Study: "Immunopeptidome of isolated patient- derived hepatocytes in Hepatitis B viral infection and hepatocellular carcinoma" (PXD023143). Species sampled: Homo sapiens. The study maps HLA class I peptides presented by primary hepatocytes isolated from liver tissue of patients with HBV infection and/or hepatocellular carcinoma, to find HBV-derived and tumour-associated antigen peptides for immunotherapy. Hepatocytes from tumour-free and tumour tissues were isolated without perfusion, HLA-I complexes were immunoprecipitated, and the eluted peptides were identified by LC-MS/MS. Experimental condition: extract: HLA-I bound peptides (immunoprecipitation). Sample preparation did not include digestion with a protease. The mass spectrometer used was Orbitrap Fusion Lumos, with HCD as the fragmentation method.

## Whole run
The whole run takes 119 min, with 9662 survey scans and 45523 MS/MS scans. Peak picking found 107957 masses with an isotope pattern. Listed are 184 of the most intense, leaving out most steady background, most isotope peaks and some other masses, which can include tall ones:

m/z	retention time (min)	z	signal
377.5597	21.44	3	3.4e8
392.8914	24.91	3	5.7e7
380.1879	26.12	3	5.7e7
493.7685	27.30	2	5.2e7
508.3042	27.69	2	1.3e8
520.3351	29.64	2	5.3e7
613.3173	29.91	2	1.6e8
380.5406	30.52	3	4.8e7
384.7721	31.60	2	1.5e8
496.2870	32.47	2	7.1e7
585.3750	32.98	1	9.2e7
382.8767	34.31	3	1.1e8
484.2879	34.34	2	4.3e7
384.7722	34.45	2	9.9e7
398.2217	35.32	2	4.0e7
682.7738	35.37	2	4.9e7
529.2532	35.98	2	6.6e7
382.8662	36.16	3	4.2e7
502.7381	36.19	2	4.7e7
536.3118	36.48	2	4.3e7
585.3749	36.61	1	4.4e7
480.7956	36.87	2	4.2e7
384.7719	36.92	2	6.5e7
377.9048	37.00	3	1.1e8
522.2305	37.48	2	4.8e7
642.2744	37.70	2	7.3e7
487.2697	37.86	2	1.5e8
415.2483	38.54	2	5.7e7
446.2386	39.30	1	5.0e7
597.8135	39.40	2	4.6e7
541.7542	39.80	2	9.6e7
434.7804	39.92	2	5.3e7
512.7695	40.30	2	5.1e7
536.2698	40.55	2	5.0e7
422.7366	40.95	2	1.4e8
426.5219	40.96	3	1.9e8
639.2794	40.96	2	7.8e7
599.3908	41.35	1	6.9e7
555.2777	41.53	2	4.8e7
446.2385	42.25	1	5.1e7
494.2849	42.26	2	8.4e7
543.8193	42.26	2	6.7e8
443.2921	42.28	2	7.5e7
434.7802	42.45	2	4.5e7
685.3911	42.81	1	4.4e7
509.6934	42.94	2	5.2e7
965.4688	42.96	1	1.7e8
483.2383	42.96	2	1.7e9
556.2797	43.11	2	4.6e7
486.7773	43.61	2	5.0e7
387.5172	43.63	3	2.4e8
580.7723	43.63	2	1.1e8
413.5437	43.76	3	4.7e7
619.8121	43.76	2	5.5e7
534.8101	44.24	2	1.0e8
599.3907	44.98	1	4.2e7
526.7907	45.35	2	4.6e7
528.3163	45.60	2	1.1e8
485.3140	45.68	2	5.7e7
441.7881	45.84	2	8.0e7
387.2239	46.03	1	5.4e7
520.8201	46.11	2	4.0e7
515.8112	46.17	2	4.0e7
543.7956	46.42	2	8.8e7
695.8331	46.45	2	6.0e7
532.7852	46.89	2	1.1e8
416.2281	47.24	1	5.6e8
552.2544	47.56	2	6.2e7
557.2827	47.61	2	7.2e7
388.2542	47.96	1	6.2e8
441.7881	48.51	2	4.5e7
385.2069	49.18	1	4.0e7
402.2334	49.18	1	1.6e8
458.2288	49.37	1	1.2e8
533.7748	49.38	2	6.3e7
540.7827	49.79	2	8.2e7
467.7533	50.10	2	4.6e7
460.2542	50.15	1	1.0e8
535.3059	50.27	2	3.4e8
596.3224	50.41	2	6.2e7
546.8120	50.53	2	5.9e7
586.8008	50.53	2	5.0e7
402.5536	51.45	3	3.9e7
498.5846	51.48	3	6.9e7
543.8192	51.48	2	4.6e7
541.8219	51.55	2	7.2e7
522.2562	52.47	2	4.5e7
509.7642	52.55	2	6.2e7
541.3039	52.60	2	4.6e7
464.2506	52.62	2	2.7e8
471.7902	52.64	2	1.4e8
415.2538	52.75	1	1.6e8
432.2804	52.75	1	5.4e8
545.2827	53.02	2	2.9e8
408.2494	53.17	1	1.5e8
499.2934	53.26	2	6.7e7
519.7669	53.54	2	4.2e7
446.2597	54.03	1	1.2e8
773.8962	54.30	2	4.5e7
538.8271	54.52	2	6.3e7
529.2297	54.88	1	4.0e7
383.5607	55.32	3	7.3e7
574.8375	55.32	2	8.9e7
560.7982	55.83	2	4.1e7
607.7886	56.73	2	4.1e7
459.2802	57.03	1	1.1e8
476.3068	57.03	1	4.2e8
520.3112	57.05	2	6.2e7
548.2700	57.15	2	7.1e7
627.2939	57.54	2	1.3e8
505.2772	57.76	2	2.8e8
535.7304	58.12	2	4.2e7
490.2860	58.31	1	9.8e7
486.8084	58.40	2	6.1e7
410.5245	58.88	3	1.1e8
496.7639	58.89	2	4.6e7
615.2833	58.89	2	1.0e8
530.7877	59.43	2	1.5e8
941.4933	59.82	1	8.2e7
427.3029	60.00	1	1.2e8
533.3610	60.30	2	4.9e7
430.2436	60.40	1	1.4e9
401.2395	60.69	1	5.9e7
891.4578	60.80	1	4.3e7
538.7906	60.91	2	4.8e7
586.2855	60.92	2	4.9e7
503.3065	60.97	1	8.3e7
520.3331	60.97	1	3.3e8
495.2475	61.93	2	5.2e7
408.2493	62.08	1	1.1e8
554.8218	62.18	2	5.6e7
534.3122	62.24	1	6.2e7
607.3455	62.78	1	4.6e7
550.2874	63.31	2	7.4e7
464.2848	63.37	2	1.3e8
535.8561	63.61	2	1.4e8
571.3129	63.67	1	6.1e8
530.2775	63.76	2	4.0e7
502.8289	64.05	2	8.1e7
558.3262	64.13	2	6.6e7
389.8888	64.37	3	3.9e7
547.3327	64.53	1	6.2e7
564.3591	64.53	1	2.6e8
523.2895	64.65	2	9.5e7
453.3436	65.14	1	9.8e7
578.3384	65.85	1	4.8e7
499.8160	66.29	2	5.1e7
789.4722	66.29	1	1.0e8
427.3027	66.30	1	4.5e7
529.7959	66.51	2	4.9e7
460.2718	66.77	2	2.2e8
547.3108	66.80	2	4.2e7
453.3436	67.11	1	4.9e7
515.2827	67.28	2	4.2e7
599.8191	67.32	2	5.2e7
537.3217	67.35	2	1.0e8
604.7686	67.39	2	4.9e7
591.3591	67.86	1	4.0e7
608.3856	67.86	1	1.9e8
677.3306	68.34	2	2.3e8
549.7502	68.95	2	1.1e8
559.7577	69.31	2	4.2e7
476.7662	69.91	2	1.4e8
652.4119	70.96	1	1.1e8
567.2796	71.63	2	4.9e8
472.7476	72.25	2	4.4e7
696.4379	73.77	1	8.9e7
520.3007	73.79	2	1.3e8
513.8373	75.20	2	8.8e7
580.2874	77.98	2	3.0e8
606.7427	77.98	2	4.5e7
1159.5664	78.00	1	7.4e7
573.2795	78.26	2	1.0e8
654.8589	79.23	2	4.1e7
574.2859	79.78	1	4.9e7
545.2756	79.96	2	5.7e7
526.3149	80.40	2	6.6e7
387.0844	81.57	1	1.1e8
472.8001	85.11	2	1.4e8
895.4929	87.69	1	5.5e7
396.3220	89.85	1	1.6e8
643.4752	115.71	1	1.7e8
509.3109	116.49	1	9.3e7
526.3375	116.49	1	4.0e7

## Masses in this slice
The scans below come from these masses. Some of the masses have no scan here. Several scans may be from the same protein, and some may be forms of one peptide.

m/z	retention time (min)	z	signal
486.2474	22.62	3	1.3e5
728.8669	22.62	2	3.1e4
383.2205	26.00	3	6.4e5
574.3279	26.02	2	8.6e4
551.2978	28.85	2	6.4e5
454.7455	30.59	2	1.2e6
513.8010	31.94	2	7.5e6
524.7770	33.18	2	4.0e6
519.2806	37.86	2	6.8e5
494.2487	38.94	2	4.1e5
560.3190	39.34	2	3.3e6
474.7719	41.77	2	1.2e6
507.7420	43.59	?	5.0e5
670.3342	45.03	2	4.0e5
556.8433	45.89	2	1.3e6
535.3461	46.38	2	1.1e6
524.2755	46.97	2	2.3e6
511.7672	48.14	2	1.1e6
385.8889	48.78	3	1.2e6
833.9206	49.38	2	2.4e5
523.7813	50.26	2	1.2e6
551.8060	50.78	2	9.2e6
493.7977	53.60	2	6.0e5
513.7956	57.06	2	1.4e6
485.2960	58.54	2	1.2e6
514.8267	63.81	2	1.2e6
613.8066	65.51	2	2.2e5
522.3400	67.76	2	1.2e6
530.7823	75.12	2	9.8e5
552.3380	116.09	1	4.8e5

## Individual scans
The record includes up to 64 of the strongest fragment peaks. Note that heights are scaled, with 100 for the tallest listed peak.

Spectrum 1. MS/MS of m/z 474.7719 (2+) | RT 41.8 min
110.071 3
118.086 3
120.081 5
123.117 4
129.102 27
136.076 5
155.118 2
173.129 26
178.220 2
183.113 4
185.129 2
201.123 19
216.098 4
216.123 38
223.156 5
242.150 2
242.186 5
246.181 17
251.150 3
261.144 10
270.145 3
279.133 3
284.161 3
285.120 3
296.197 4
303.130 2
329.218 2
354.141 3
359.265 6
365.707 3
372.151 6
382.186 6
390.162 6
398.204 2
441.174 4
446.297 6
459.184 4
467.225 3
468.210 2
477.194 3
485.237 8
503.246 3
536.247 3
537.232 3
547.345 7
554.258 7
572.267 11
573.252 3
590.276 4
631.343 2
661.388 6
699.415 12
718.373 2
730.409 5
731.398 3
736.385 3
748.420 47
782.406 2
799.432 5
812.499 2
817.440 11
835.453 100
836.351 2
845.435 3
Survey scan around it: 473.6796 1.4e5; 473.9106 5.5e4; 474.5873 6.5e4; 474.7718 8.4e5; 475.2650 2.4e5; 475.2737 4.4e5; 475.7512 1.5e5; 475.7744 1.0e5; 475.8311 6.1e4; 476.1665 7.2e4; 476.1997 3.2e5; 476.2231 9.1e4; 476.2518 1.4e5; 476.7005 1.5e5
Identified fragments: y1 +V 118.086, y2 +K 246.181, y3 +L 359.265, y4 +S 446.297, y5 +T 547.345, y6 +N 661.388, y7 +S 748.420, y8 +S 835.453, b2 +IS 201.123, b5 +SNT 503.246, b6 +S 590.276, y7-18 730.409, y7-17 731.398, y7-18^2 365.707, y8-18 817.440, b2-18 183.113, b3-18 270.145, b5-18 485.237, b6-18 572.267, b6-17 573.252, a2 173.129, int NT 216.098, int LK 242.186, int SNT-18 285.120, int SNT 303.130, int SLK 329.218, int SSNT 390.162
Putative IDs: {"ISSNTSLKV": "98%"}
From: Structural maintenance of chromosomes protein 5 (SMC5, Q8IY18)

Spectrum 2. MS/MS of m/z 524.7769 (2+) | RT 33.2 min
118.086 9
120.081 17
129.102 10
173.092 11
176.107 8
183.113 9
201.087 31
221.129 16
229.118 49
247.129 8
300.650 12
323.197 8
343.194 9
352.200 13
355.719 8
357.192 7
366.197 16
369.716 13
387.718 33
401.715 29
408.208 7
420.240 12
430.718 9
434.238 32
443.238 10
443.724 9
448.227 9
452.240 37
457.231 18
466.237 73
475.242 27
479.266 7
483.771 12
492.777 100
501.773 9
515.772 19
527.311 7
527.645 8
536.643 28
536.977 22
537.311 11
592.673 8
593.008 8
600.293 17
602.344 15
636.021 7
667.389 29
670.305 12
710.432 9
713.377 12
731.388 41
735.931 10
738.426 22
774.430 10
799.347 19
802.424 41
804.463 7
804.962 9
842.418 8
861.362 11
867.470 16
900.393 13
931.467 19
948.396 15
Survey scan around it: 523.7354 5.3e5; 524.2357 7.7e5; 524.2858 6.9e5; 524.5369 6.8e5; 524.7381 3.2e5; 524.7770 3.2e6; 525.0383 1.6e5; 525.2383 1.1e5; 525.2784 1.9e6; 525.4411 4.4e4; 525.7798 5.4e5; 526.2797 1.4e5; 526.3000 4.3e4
Identified fragments: y1 +V 118.086, y2 +E 247.129, b5 602.344, b6 +E 731.388, b6^2 366.197, b7 +A 802.424, b7^2 401.715, b8 +E 931.467, b8^2 466.237, y2-18 229.118, b6-64 667.389, b6-18 713.377, b6-18^2 357.192, b7-64 738.426, b8-64 867.470, b8-18^2 457.231, a7 774.430, precursor-64^2 492.777, precursor-18^2 515.772
Putative IDs: {"RM[+15.9949]KGLEAEV": "99%"}
From: 1-phosphatidylinositol 4,5-bisphosphate phosphodiesterase beta-2 (PLCB2, Q00722)

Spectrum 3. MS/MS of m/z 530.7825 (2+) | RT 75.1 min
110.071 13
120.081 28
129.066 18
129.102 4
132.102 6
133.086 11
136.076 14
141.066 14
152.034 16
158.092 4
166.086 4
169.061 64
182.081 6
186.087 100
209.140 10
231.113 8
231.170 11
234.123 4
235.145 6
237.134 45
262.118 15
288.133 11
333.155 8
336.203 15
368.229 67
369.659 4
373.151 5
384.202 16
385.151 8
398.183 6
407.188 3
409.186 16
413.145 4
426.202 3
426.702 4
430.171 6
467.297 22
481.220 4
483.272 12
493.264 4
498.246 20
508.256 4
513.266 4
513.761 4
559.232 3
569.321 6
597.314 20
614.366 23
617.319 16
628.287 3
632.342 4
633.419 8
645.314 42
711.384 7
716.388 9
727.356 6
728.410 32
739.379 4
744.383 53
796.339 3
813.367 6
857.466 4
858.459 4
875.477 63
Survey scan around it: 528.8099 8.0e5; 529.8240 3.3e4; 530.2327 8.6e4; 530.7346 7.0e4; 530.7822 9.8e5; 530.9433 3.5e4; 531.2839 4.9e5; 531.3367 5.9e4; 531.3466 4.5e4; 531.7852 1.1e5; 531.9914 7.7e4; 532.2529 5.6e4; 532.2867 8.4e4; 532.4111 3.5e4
Identified fragments: y1 +I 132.102, y2 +V 231.170, y3 +H 368.229, y4 +V 467.297, y5 +F 614.366, y6 +N 728.410, y7 +F 875.477, b2 +GQ 186.087, b3 +F 333.155, y6-17 711.384, b2-17 169.061, b4-17 430.171, b7-17 813.367, b7-17^2 407.188, a2 158.092, int VH-28 209.140, int FN-28 234.123, int VH 237.134, int FN 262.118, int VHV 336.203, int FVH 384.202, int FNF 409.186, int FVHV 483.272, int NFVH 498.246, int FNFV 508.256, H immonium 110.071, F immonium 120.081
Putative IDs: {"GQFNFVHVI": "99%"}
From: Tuberin (TSC2, P49815)

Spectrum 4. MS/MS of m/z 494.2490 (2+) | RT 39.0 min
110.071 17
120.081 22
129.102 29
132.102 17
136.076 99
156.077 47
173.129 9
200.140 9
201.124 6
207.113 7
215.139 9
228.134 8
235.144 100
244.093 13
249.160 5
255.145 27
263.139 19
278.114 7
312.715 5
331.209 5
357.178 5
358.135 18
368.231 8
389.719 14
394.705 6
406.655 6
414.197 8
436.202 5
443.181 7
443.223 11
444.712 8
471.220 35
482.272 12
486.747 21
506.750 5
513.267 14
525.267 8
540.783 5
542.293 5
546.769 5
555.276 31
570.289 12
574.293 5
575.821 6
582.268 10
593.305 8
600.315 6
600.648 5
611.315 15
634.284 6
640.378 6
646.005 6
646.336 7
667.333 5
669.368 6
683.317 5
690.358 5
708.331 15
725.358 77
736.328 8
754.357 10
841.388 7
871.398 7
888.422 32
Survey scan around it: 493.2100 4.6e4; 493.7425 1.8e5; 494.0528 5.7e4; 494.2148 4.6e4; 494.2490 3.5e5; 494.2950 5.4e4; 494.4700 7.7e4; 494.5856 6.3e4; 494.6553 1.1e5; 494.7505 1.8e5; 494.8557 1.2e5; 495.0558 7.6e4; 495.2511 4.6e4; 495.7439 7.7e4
Identified fragments: y1 +H 156.077, y2 +V 255.145, y3 +L 368.231, y4 +N 482.272, y5 +E 611.315, y6 +N 725.358, y7 +Y 888.422, y7^2 444.712, b2 +VY 263.139, y5-18 593.305, y6-17 708.331, y7-17 871.398, y7-17^2 436.202, a2 235.144, int NL-28 200.140, int NL 228.134, int NE 244.093, int YN 278.114, int ENL 357.178, int NEN 358.135, int NENL 471.220, H immonium 110.071, Y immonium 136.076
Putative IDs: {"VYNENLVH": "99%"}
From: Pre-mRNA-splicing factor SPF27 (BCAS2, O75934)

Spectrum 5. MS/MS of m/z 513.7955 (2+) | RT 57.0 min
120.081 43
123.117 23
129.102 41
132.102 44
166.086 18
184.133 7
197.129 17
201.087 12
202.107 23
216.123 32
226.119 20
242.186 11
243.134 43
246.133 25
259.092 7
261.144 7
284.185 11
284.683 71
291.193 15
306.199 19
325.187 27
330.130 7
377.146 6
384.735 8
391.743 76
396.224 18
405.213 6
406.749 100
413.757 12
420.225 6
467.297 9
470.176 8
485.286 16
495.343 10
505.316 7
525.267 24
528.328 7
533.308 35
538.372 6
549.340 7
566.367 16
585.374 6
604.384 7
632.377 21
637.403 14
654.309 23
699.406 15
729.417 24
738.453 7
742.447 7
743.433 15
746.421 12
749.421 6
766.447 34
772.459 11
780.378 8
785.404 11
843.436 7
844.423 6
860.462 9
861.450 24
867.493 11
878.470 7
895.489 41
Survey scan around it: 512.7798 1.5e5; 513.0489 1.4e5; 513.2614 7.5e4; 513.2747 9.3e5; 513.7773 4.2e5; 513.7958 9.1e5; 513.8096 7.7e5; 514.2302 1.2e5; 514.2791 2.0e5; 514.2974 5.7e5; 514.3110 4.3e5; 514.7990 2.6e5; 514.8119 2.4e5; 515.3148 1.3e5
Identified fragments: y1 +I 132.102, y2 +E 261.144, y7 785.404, b2 +KL 242.186, b4 +PQ 467.297, b5 +V 566.367, b6 +A 637.403, b7 +E 766.447, b8 +E 895.489, y2-18 243.134, b5-17 549.340, b7-17 749.421, b8-17 878.470, a5 538.372, a7 738.453, a8 867.493, int PQV 325.187, int AEE 330.130, int PQVA 396.224, int PQVAE 525.267, int PQVAEE 654.309
Putative IDs: {"KLPQVAEEI": "99%"}
From: Flotillin-1 (FLOT1, O75955)
Apparently also in the isolation window: KYGALVNNF [z=2] - y1 166.086, b4 420.225, b5 533.308, b6 632.377, b7 746.421, b8 860.462

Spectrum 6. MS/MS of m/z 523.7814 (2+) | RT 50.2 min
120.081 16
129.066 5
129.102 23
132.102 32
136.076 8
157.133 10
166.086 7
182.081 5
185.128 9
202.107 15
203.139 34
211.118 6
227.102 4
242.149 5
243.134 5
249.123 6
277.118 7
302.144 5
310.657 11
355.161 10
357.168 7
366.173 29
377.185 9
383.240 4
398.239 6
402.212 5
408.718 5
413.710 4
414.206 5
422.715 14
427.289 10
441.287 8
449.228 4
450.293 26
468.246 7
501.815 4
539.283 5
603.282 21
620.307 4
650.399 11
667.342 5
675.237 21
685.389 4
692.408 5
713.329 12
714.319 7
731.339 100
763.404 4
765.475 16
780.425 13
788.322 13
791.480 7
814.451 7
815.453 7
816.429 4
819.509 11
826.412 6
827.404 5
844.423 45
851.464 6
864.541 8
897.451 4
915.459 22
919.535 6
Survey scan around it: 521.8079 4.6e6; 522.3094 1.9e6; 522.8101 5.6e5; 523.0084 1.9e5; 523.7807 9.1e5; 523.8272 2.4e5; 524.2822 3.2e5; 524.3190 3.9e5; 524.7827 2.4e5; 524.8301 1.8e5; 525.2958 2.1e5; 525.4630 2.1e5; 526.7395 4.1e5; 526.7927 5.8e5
Identified fragments: y1 +I 132.102, y2 +A 203.139, b3 +KM[+15.9949]T 377.185, b5 +PE 603.282, b5^2 302.144, b6 +Q 731.339, b6^2 366.173, b7 +L 844.423, b7^2 422.715, b8 +A 915.459, y2-18 185.128, b5-64 539.283, b6-64 667.342, b6-18 713.329, b6-17 714.319, b6-18^2 357.168, b7-64 780.425, b7-18 826.412, b7-17 827.404, b7-18^2 413.710, b7-17^2 414.206, b8-64 851.464, b8-18 897.451, b8-18^2 449.228, a7 816.429, int PE 227.102, int QL 242.149, int PEQ 355.161, int PEQL 468.246
Putative IDs: {"KM[+15.9949]TPEQLAI": "95%"}
From: 26S proteasome non-ATPase regulatory subunit 14 (PSMD14, O00487)

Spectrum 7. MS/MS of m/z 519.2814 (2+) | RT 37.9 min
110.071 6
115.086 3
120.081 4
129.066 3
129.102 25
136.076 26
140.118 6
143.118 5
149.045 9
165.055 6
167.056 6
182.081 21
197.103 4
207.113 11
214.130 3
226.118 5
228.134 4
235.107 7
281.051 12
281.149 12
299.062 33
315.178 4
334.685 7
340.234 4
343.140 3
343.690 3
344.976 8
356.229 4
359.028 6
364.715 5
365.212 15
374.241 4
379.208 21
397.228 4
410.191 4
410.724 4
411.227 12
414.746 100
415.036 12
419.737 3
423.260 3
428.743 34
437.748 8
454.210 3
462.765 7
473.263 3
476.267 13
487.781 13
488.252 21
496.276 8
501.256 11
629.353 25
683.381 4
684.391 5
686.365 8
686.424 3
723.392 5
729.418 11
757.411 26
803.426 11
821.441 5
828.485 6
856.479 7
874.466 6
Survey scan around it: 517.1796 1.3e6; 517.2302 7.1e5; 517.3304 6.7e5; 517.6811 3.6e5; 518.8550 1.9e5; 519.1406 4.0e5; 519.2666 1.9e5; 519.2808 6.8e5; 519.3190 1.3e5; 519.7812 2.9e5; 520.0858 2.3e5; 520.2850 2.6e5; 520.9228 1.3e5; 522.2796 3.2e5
Identified fragments: y1 +Y 182.081, y2 +V 281.149, b2 +GR 214.130, b3 +T 315.178, b4 +W 501.256, b5 +K 629.353, b6^2 +G 343.690, b7 +A 757.411, b7^2 379.208, b8 +V 856.479, b8^2 428.743, b2-17 197.103, b6-18^2 334.685, b8-18^2 419.737, a4 473.263, a7 729.418, a8 828.485, int GAV 228.134, int KGAV 356.229, Y immonium 136.076
Putative IDs: {"GRTWKGAVY": "99%"}
From: All-trans-retinol dehydrogenase [NAD(+)] ADH1B (ADH1B, P00325)

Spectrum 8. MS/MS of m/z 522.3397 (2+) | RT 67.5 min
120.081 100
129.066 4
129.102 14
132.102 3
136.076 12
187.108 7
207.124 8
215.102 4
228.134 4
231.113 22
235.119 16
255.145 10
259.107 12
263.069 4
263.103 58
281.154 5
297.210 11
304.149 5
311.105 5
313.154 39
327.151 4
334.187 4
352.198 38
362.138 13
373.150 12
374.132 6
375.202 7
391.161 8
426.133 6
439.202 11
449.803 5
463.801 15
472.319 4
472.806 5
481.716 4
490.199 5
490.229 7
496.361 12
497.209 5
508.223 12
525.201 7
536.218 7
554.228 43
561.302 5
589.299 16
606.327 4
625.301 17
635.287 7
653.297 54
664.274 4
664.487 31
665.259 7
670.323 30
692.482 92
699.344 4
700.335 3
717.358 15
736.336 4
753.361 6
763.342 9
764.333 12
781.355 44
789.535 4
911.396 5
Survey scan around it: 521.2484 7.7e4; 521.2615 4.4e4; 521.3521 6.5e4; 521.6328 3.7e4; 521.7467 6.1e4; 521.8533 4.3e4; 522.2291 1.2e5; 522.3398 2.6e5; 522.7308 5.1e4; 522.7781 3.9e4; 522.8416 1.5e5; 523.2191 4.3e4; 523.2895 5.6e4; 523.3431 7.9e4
Identified fragments: y2 +HV 255.145, y3 +P 352.198, b4 496.361, b5^2 +P 297.210, b6 +V 692.482, b7 +P 789.535, b8^2 +H 463.801, y3-18 334.187, a6 664.487
Putative IDs: {"RLLLPVPHV": "99%"}
From: Transient receptor potential cation channel subfamily M member 2 (TRPM2, O94759)

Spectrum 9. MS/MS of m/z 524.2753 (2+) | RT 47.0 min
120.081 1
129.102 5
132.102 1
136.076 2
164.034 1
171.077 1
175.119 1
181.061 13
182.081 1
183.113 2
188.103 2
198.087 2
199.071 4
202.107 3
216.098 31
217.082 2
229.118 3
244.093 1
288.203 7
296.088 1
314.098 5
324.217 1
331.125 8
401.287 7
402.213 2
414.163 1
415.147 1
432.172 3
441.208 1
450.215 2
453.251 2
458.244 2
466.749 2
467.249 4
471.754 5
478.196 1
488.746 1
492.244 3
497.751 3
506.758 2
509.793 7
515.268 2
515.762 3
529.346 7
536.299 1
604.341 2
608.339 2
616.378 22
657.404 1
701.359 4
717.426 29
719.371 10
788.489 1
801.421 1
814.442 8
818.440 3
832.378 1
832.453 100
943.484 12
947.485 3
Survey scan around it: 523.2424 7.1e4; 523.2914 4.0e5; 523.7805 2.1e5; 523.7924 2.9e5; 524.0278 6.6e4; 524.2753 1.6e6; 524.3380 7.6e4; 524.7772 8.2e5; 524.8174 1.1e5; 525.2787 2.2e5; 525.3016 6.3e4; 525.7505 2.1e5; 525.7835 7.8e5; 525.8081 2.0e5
Identified fragments: y1 +I 132.102, y2 +R 288.203, y3 +L 401.287, y4 +Q 529.346, y5 +S 616.378, y6 +T 717.426, y7 +D 832.453, b2 +SQ 216.098, b3 +D 331.125, b4 +T 432.172, y7-18 814.442, y8-17 943.484, y8-18^2 471.754, b2-18 198.087, b2-17 199.071, b3-17 314.098, b4-18 414.163, b4-17 415.147, b8-17^2 450.215, a2 188.103, precursor-18^2 515.268, precursor-17^2 515.762, int DT 217.082, int QD 244.093
Putative IDs: {"SQDTSQLRI": "99%"}
From: von Willebrand factor A domain-containing protein 5A (VWA5A, O00534)

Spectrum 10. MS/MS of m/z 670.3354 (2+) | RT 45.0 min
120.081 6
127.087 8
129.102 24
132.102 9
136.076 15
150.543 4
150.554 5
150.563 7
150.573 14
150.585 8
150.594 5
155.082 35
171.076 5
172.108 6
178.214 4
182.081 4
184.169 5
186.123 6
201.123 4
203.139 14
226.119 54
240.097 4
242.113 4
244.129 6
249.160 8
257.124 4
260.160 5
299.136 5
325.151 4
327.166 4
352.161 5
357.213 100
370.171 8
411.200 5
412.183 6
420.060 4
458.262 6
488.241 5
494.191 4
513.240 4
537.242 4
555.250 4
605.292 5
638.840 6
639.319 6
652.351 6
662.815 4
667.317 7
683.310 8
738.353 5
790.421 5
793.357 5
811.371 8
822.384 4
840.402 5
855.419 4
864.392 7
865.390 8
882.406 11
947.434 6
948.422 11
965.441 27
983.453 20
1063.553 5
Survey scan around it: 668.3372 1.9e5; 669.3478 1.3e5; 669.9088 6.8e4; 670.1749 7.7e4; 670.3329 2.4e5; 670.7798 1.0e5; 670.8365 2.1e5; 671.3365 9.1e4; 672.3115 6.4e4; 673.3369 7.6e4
Identified fragments: y1 +L 132.102, y2 +A 203.139, y3 +G 260.160, y4 +P 357.213, y5 +T 458.262, b3 +SGP 242.113, b4 +G 299.136, b5 +A 370.171, b7 +GQ 555.250, b8 +Q 683.310, b9 +Q 811.371, b10 +A 882.406, b11 +T 983.453, b5-18 352.161, b7-18 537.242, b9-18 793.357, b10-18 864.392, b11-18 965.441, int GP-28 127.087, int GP 155.082, int PGA 226.119, int QQ 257.124, int ATPG 327.166, int PGAGQ 411.200, b10-18 13C 865.390
Putative IDs: {"SGPGAGQQQATPGAL": "99%"}
From: U5 small nuclear ribonucleoprotein 40 kDa protein (SNRNP40, Q96DI7)

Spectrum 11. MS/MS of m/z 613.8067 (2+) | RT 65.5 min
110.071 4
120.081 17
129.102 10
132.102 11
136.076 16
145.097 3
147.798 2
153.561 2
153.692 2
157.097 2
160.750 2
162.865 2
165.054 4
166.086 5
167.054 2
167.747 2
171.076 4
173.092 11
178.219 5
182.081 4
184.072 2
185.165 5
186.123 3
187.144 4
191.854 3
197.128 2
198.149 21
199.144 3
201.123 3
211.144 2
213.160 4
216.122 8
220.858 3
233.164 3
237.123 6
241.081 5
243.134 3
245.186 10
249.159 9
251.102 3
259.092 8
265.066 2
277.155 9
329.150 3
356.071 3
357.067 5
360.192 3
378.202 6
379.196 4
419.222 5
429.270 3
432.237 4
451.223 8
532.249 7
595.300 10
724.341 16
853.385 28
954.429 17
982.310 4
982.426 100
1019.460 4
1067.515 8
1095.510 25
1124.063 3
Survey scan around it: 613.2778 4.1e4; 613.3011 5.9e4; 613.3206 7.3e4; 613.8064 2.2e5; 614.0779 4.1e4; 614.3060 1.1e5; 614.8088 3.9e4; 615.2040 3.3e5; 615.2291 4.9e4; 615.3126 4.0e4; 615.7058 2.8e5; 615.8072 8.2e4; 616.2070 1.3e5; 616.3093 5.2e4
Identified fragments: y1 +I 132.102, y2 +L 245.186, b3 +RQF 432.237, b4 +Y 595.300, b5 +E 724.341, b6 +E 853.385, b7 +E 982.426, b8 +L 1095.510, a7 954.429, a8 1067.515, int EE-18 241.081, int EL 243.134, int EE 259.092, F immonium 120.081, Y immonium 136.076
Putative IDs: {"RQFYEEELI": "99%"}
From: Tuberin (TSC2, P49815)

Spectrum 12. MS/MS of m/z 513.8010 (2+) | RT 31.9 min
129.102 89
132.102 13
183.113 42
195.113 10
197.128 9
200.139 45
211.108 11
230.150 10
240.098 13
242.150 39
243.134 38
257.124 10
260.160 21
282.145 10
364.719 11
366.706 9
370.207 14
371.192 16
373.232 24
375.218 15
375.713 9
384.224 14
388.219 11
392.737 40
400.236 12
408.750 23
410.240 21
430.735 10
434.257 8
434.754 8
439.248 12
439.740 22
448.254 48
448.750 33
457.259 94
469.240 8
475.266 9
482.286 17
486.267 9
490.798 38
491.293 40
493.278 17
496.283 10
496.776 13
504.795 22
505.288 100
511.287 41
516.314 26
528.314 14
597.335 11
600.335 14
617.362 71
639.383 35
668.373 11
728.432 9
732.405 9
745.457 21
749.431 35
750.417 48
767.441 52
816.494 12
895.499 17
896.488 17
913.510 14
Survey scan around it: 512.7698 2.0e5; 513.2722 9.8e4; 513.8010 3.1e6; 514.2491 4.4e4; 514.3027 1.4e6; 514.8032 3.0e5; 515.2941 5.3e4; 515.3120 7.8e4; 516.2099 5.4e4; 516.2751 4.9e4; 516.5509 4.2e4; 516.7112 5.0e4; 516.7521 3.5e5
Identified fragments: y1 +I 132.102, y2 +Q 260.160, y3 +Q 388.219, y4 +K 516.314, y5 +T 617.362, y6 +K 745.457, y6^2 373.232, y7 +A 816.494, y7^2 408.750, b2 +[-17.0265]-QV 211.108, b3 +A 282.145, b4 +K 410.240, b5 +T 511.287, b6 +K 639.383, b7 +Q 767.441, b7^2 384.224, b8 +Q 895.499, b8^2 448.254, y2-18 242.150, y2-17 243.134, y3-18 370.207, y3-17 371.192, y5-17 600.335, y6-17 728.432, y6-17^2 364.719, y7-17^2 400.236, b5-18 493.278, b7-18 749.431, b7-17 750.417, b7-18^2 375.218, b7-17^2 375.713, b8-18^2 439.248, b8-17^2 439.740, a2 183.113, precursor-18^2 504.795, precursor-17^2 505.288, int AK 200.139, int KT 230.150, int QQ 257.124, int TKQQ 486.267
Putative IDs: {"[-17.0265]-QVAKTKQQI": "99%"}
From: Flotillin-1 (FLOT1, O75955)

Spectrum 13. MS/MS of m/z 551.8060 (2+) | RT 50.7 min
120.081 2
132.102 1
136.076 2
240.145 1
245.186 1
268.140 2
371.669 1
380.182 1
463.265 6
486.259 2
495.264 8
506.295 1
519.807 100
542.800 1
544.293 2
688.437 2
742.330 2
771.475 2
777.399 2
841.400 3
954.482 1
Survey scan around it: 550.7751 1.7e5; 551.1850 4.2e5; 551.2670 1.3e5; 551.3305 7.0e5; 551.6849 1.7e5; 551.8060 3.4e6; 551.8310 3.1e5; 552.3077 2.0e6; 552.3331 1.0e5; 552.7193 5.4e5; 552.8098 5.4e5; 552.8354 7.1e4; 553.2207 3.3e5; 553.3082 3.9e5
Identified fragments: y1 +L 132.102, y2 +L 245.186, y6 688.437, b2 +[-17.0265]-QR 268.140, b6^2 380.182, b8^2 +VL 486.259, y7-64 771.475, b6-17 742.330, b6-17^2 371.669, b7-17 841.400, b8-17 954.482, a2 240.145, precursor-64^2 519.807, precursor-18^2 542.800
Putative IDs: {"[-17.0265]-QRM[+15.9949]STRVLL": "90%"}
From: Eukaryotic translation initiation factor 3 subunit A (EIF3A, Q14152)

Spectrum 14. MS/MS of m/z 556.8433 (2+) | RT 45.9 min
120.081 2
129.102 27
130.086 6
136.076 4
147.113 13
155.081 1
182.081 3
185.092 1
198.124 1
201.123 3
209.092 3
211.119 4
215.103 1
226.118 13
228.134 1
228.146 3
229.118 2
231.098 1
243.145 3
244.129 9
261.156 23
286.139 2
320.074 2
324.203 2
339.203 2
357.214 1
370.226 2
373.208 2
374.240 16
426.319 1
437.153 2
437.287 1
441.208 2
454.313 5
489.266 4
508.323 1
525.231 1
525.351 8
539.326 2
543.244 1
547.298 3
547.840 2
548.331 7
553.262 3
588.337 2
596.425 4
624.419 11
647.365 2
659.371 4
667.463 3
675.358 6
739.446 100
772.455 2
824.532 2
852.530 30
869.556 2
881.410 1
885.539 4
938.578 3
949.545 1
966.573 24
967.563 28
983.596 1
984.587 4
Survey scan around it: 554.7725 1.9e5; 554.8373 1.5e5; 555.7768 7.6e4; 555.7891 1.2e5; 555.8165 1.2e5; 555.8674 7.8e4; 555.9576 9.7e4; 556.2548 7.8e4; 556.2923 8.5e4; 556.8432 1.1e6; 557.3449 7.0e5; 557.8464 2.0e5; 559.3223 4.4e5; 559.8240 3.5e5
Identified fragments: y1 +K 147.113, y2 +N 261.156, y3 +I 374.240, y4 +D 489.266, y5 +V 588.337, y6 +A 659.371, y7 +I 772.455, y8 +I 885.539, b2 +AR 228.146, b4 +II 454.313, b5 +A 525.351, b6 +V 624.419, b7 +D 739.446, b7^2 370.226, b8 +I 852.530, b9 +N 966.573, y1-18 129.102, y1-17 130.086, y2-18 243.145, y2-17 244.129, y3-17 357.214, b2-17 211.119, b3-17 324.203, b4-17 437.287, b5-17 508.323, b9-17 949.545, a4 426.319, a6 596.425, a8 824.532, a9 938.578, precursor-18^2 547.840, precursor-17^2 548.331, int DI-28 201.123, int VD 215.103, int IN 228.134, int DI 229.118, int AVD 286.139
Putative IDs: {"ARIIAVDINK": "99%"}
From: All-trans-retinol dehydrogenase [NAD(+)] ADH1B (ADH1B, P00325) (or a close relative)

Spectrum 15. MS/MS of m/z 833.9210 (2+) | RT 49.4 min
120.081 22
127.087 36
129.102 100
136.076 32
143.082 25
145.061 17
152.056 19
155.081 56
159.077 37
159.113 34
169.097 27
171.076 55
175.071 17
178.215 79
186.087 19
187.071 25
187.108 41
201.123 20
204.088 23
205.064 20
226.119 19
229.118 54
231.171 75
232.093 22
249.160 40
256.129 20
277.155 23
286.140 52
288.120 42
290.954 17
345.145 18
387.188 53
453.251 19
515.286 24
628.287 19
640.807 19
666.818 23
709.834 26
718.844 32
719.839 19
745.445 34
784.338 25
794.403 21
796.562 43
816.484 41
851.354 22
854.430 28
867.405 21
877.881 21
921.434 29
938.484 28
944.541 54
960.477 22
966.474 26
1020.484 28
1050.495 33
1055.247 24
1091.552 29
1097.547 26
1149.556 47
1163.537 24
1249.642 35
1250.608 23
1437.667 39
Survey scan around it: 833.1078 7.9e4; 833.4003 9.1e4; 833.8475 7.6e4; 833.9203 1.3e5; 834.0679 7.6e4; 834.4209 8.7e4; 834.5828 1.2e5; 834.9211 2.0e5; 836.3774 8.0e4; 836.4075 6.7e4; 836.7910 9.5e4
Identified fragments: y2 +VL 231.171, y7 745.445, y8 +A 816.484, y10 +GA 944.541, y13 +GTM[+15.9949] 1249.642, b2 +VS 187.108, b10 851.354, b12 +AK 1050.495, b13 +V 1149.556, b14 +T 1250.608, b16^2 +GE 718.844, b2-18 169.097, b3-18 256.129, b16-18^2 709.834, a2 159.113, int SSG 232.093, int GEV 286.140, int TGE 288.120, int VTGE 387.188
Putative IDs: {"VSSGSGTM[+15.9949]GAAKVTGEVL": "99%"}
From: Flotillin-1 (FLOT1, O75955)

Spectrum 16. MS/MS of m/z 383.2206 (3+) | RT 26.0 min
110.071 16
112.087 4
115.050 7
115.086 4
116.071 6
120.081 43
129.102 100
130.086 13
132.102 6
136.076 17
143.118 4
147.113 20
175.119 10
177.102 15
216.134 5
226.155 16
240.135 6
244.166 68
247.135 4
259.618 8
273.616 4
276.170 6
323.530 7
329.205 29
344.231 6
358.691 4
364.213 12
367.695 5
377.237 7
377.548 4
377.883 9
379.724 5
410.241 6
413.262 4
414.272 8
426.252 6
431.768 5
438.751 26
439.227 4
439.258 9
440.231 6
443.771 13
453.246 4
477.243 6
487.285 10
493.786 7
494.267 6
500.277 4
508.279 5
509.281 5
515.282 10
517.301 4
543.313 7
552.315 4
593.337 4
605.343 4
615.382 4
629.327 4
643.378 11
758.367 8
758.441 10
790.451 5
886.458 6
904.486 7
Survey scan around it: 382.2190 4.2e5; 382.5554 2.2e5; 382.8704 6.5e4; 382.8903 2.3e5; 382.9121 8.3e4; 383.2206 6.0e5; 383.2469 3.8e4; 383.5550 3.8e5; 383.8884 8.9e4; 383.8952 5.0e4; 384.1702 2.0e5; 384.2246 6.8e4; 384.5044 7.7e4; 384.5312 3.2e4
Identified fragments: y1 +K 147.113, y2 +P 244.166, y4 +GI 414.272, y5 +E 543.313, y7 +SK 758.441, y7^2 379.724, y8^2 +K 443.771, y9^2 +F 517.301, y10^3 +G 364.213, b2 +GG 115.050, b5 +FKS 477.243, b6 +K 605.343, b7^2 +E 367.695, b9 +GI 904.486, y1-18 129.102, y1-17 130.086, y2-18 226.155, b7-18^2 358.691, precursor-17^3 377.548, int KSK 344.231, F immonium 120.081
Putative IDs: {"GGFKSKEGIPK": "99%"}
From: All-trans-retinol dehydrogenase [NAD(+)] ADH1B (ADH1B, P00325)

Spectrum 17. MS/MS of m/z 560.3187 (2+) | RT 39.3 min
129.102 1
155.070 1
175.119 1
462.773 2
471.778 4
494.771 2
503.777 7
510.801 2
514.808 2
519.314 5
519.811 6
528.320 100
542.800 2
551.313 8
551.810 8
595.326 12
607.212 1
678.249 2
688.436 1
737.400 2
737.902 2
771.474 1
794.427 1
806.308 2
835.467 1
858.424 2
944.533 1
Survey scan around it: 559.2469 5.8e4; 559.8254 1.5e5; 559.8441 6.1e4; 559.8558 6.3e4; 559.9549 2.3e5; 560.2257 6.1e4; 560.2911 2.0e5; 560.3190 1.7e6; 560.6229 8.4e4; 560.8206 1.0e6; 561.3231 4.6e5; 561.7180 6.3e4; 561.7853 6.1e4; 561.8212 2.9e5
Identified fragments: y6 688.436, y7 +M[+15.9949] 835.467, b8^2 494.771, y7-64 771.474, b7-17 858.424, precursor-64^2 528.320, precursor-18^2 551.313, precursor-17^2 551.810
Putative IDs: {"QRM[+15.9949]STRVLL": "90%"}
From: Eukaryotic translation initiation factor 3 subunit A (EIF3A, Q14152)

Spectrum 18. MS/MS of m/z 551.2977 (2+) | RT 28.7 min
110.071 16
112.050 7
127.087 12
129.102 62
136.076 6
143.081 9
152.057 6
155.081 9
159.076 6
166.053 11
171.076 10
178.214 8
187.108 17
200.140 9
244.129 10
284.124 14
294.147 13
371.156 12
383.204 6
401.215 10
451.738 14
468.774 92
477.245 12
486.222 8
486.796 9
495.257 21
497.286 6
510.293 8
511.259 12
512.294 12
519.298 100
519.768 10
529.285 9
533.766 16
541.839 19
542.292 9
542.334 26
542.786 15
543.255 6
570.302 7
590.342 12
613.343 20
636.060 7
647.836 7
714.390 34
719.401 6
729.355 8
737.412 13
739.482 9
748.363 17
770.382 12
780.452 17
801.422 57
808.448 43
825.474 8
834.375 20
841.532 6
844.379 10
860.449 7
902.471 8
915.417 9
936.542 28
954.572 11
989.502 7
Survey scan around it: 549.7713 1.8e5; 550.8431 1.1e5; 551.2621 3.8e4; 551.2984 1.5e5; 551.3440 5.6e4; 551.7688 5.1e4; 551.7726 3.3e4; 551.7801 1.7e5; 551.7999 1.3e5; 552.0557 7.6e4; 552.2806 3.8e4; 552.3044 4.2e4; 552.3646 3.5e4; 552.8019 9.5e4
Identified fragments: y1 +M[+15.9949] 166.053, y2 +K 294.147, b5 590.342, b6 +F 737.412, b7 +A 808.448, b8 +K 936.542, b8^2 468.774, b6-18 719.401, a7 780.452, precursor-64^2 519.298, precursor-18^2 542.292, precursor-17^2 542.786
Putative IDs: {"TRFGKFAKM[+15.9949]": "98%"}
From: 1-phosphatidylinositol 4,5-bisphosphate phosphodiesterase beta-2 (PLCB2, Q00722)

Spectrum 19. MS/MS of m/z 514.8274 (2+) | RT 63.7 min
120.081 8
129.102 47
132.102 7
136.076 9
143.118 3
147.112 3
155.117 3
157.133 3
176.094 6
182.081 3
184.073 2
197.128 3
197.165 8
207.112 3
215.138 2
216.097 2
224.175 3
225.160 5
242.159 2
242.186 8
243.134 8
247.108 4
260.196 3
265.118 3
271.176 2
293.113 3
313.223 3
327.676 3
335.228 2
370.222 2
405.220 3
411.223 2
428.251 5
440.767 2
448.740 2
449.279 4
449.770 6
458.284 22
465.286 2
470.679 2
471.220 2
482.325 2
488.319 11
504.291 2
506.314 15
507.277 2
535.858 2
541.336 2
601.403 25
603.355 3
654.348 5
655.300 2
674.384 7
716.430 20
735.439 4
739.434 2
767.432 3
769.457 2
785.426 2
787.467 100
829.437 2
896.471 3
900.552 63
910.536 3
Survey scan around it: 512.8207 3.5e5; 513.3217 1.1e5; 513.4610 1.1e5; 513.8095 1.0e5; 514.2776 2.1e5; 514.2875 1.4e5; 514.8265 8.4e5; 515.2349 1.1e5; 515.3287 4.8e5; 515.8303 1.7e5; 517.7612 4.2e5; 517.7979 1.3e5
Identified fragments: y1 +I 132.102, y4 +SLR 488.319, y5 +L 601.403, y6 +D 716.430, y7 +A 787.467, y8 +L 900.552, b2 +KL 242.186, b3 +A 313.223, b4 +D 428.251, b5 +L 541.336, b8^2 +SLR 449.279, y7-18 769.457, b2-18 224.175, b2-17 225.160, b4-17 411.223, b8-17^2 440.767, precursor-17^2 506.314
Putative IDs: {"KLADLSLRI": "95%"}
From: WASH complex subunit 3 (WASHC3, Q9Y3C0)

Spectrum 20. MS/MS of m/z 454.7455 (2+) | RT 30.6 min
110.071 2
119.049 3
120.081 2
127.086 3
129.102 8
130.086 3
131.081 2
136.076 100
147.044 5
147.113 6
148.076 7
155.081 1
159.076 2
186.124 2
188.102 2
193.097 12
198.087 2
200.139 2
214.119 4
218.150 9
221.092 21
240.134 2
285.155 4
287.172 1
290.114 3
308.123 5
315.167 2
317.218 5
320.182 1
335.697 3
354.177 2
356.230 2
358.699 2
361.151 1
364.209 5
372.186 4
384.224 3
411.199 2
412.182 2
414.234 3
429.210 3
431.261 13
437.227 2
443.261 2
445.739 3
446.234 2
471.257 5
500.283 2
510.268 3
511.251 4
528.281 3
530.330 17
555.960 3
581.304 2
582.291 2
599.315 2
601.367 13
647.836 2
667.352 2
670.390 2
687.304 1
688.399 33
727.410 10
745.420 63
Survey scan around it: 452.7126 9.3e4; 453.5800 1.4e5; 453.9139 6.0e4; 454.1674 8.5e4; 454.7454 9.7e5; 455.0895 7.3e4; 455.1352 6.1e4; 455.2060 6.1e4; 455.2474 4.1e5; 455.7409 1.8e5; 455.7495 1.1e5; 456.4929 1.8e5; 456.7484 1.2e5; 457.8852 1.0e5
Identified fragments: y1 +K 147.113, y2 +A 218.150, y3 +V 317.218, y4 +N 431.261, y5 +V 530.330, y6 +A 601.367, y7 +S 688.399, y8 +G 745.420, b2 +YG 221.092, b3 +S 308.123, y1-18 129.102, y1-17 130.086, y2-18 200.139, y4-17 414.234, y7-18 670.390, y7-18^2 335.697, y8-18 727.410, y8-18^2 364.209, b3-18 290.114, b4-18 361.151, a2 193.097, precursor-18^2 445.739, precursor-17^2 446.234, int SA-28 131.081, int SA 159.076, int VN-28 186.124, int VN 214.119, int AVN 285.155, int GSAV 315.167, int SAVN 372.186, int AVNV 384.224, Y immonium 136.076
Putative IDs: {"YGSAVNVAK": "99%"}
From: All-trans-retinol dehydrogenase [NAD(+)] ADH1B (ADH1B, P00325) (or a close relative)

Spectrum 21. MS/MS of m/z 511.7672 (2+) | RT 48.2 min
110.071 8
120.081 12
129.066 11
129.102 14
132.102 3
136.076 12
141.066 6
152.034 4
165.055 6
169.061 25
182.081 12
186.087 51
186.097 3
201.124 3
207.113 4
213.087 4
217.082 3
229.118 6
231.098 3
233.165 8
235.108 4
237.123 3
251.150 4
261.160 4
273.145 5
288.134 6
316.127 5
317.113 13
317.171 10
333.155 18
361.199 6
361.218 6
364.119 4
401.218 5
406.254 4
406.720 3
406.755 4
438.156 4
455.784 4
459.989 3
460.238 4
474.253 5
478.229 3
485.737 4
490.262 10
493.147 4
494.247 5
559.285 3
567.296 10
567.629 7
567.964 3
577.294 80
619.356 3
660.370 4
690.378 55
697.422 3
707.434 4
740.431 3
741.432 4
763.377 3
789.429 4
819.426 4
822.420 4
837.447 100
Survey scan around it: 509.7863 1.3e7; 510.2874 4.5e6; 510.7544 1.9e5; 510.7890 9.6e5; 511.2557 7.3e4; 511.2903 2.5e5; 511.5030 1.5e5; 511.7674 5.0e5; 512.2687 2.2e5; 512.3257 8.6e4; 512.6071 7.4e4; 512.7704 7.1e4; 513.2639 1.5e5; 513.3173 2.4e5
Identified fragments: y3 +RSV 361.218, y4 +E 490.262, y5 +S 577.294, y6 +L 690.378, y7 +F 837.447, b2 +GQ 186.087, b3 +F 333.155, y4-17^2 237.123, y5-18 559.285, y8-18^2 474.253, b2-17 169.061, b3-17 316.127, int LS 201.124, int SE 217.082, int FL-28 233.165, int FL 261.160, F immonium 120.081
Putative IDs: {"GQFLSERSV": "99%"}
From: 1-phosphatidylinositol 4,5-bisphosphate phosphodiesterase beta-2 (PLCB2, Q00722)

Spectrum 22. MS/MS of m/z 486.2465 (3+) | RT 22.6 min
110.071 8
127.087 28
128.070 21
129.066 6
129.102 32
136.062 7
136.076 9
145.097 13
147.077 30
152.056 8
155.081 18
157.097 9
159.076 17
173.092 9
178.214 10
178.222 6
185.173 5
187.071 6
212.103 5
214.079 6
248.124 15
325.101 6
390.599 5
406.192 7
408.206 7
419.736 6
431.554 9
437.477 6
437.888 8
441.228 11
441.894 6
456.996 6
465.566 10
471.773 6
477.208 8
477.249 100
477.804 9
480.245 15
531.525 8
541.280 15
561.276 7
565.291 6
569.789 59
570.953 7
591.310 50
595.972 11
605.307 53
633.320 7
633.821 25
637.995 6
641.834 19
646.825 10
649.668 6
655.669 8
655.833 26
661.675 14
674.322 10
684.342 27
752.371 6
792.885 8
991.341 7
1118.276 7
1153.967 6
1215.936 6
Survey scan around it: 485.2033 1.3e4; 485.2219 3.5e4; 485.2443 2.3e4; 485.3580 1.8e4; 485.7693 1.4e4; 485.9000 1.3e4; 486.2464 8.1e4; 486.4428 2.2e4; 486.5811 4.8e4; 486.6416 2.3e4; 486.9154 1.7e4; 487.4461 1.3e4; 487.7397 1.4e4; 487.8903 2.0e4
Identified fragments: y2 +GA 147.077, y3 +T 248.124, b7^2 419.736, b8^2 +D 477.249, b9^2 +Q 541.280, b10^2 +G 569.789, b11^2 +A 605.307, b12^2 +T 655.833, b13^2 +G 684.342, y2-18 129.066, b10-17^2 561.276, b12-18^2 646.825, precursor-18^3 480.245, int AT-28 145.097, int AT-18 155.081, int TG 159.076, int AT 173.092
Putative IDs: {"RRNQSPVDQGATGA": "99%"}
From: Syndecan-1 (SDC1, P18827)

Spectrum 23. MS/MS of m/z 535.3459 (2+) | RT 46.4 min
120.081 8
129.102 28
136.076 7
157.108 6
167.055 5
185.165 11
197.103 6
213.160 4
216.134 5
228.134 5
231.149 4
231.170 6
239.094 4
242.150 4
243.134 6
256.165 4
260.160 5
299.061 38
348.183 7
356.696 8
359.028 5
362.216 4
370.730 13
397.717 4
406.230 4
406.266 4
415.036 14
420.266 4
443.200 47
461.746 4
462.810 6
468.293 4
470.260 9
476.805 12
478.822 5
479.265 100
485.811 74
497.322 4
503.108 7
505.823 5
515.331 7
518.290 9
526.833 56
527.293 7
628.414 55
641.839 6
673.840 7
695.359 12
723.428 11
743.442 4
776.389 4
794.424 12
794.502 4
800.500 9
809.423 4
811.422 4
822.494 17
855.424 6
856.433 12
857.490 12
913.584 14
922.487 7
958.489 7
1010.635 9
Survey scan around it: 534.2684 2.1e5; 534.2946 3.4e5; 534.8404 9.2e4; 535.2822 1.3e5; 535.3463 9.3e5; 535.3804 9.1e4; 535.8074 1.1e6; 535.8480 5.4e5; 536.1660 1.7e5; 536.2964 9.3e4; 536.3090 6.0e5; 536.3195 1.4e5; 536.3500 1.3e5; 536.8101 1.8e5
Identified fragments: y2 +LV 231.170, y7 800.500, y8 +I 913.584, b4 497.322, b6^2 +SR 370.730, b7^2 +V 420.266, b8^2 +L 476.805, y2-18 213.160, b6-17 723.428, b6-17^2 362.216, b7-17 822.494, b8-17^2 468.293, precursor-17^2 526.833
Putative IDs: {"RIINSRVLV": "99%"}
From: ELAV-like protein 1 (ELAVL1, Q15717)
Apparently also in the isolation window: GRNDIRVQL [z=2] - y2 260.160, b4 443.200, y4 515.331, y5 628.414, y6 743.442, y7 857.490

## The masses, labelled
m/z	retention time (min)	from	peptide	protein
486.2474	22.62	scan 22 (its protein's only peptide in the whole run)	RRNQSPVDQGATGA	SDC1 (rests on one peptide)
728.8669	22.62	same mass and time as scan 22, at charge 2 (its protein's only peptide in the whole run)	RRNQSPVDQGATGA	SDC1 (rests on one peptide)
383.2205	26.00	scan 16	GGFKSKEGIPK	ADH1B
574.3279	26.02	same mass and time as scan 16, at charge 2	GGFKSKEGIPK	ADH1B
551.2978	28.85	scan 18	TRFGKFAKM[+15.9949]	PLCB2
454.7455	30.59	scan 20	YGSAVNVAK	ADH1B (or a close relative)
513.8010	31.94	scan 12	[-17.0265]-QVAKTKQQI	FLOT1
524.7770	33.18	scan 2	RM[+15.9949]KGLEAEV	PLCB2
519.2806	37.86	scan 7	GRTWKGAVY	ADH1B
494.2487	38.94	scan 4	VYNENLVH	BCAS2
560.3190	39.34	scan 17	QRM[+15.9949]STRVLL	EIF3A
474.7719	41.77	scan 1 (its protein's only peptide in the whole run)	ISSNTSLKV	SMC5 (rests on one peptide)
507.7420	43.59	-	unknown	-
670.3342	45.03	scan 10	SGPGAGQQQATPGAL	SNRNP40
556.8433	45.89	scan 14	ARIIAVDINK	ADH1B (or a close relative)
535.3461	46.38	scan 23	RIINSRVLV	ELAVL1
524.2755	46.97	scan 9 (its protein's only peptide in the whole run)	SQDTSQLRI	VWA5A (rests on one peptide)
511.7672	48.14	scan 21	GQFLSERSV	PLCB2
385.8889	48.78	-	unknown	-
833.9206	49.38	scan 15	VSSGSGTM[+15.9949]GAAKVTGEVL	FLOT1
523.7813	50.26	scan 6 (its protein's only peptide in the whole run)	KM[+15.9949]TPEQLAI	PSMD14 (rests on one peptide)
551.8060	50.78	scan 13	[-17.0265]-QRM[+15.9949]STRVLL	EIF3A
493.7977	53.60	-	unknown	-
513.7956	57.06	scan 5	KLPQVAEEI	FLOT1
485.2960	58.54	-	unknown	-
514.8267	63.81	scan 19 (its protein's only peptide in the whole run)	KLADLSLRI	WASHC3 (rests on one peptide)
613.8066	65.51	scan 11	RQFYEEELI	TSC2
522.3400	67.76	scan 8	RLLLPVPHV	TRPM2
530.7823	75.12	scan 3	GQFNFVHVI	TSC2
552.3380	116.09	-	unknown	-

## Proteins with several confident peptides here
- Scans 2, 18 and 21: 3 peptides of 1-phosphatidylinositol 4,5-bisphosphate phosphodiesterase beta-2 (PLCB2, Q00722). These scans cover residues 67-75, 691-699 and 1130-1138 of its 1185 residues.
- Scans 3 and 11: 2 peptides of Tuberin (TSC2, P49815). These scans cover residues 477-485 and 1664-1672 of its 1807 residues.
- Scans 5, 12 and 15: 3 peptides of Flotillin-1 (FLOT1, O75955). These scans cover residues 241-249, 360-368 and 381-398 of its 427 residues.
- Scans 7, 14, 16 and 20: 4 peptides of All-trans-retinol dehydrogenase [NAD(+)] ADH1B (ADH1B, P00325). These scans cover residues 181-189, 218-227 and 312-331 of its 375 residues. 2 of the peptides could also come from a close relative.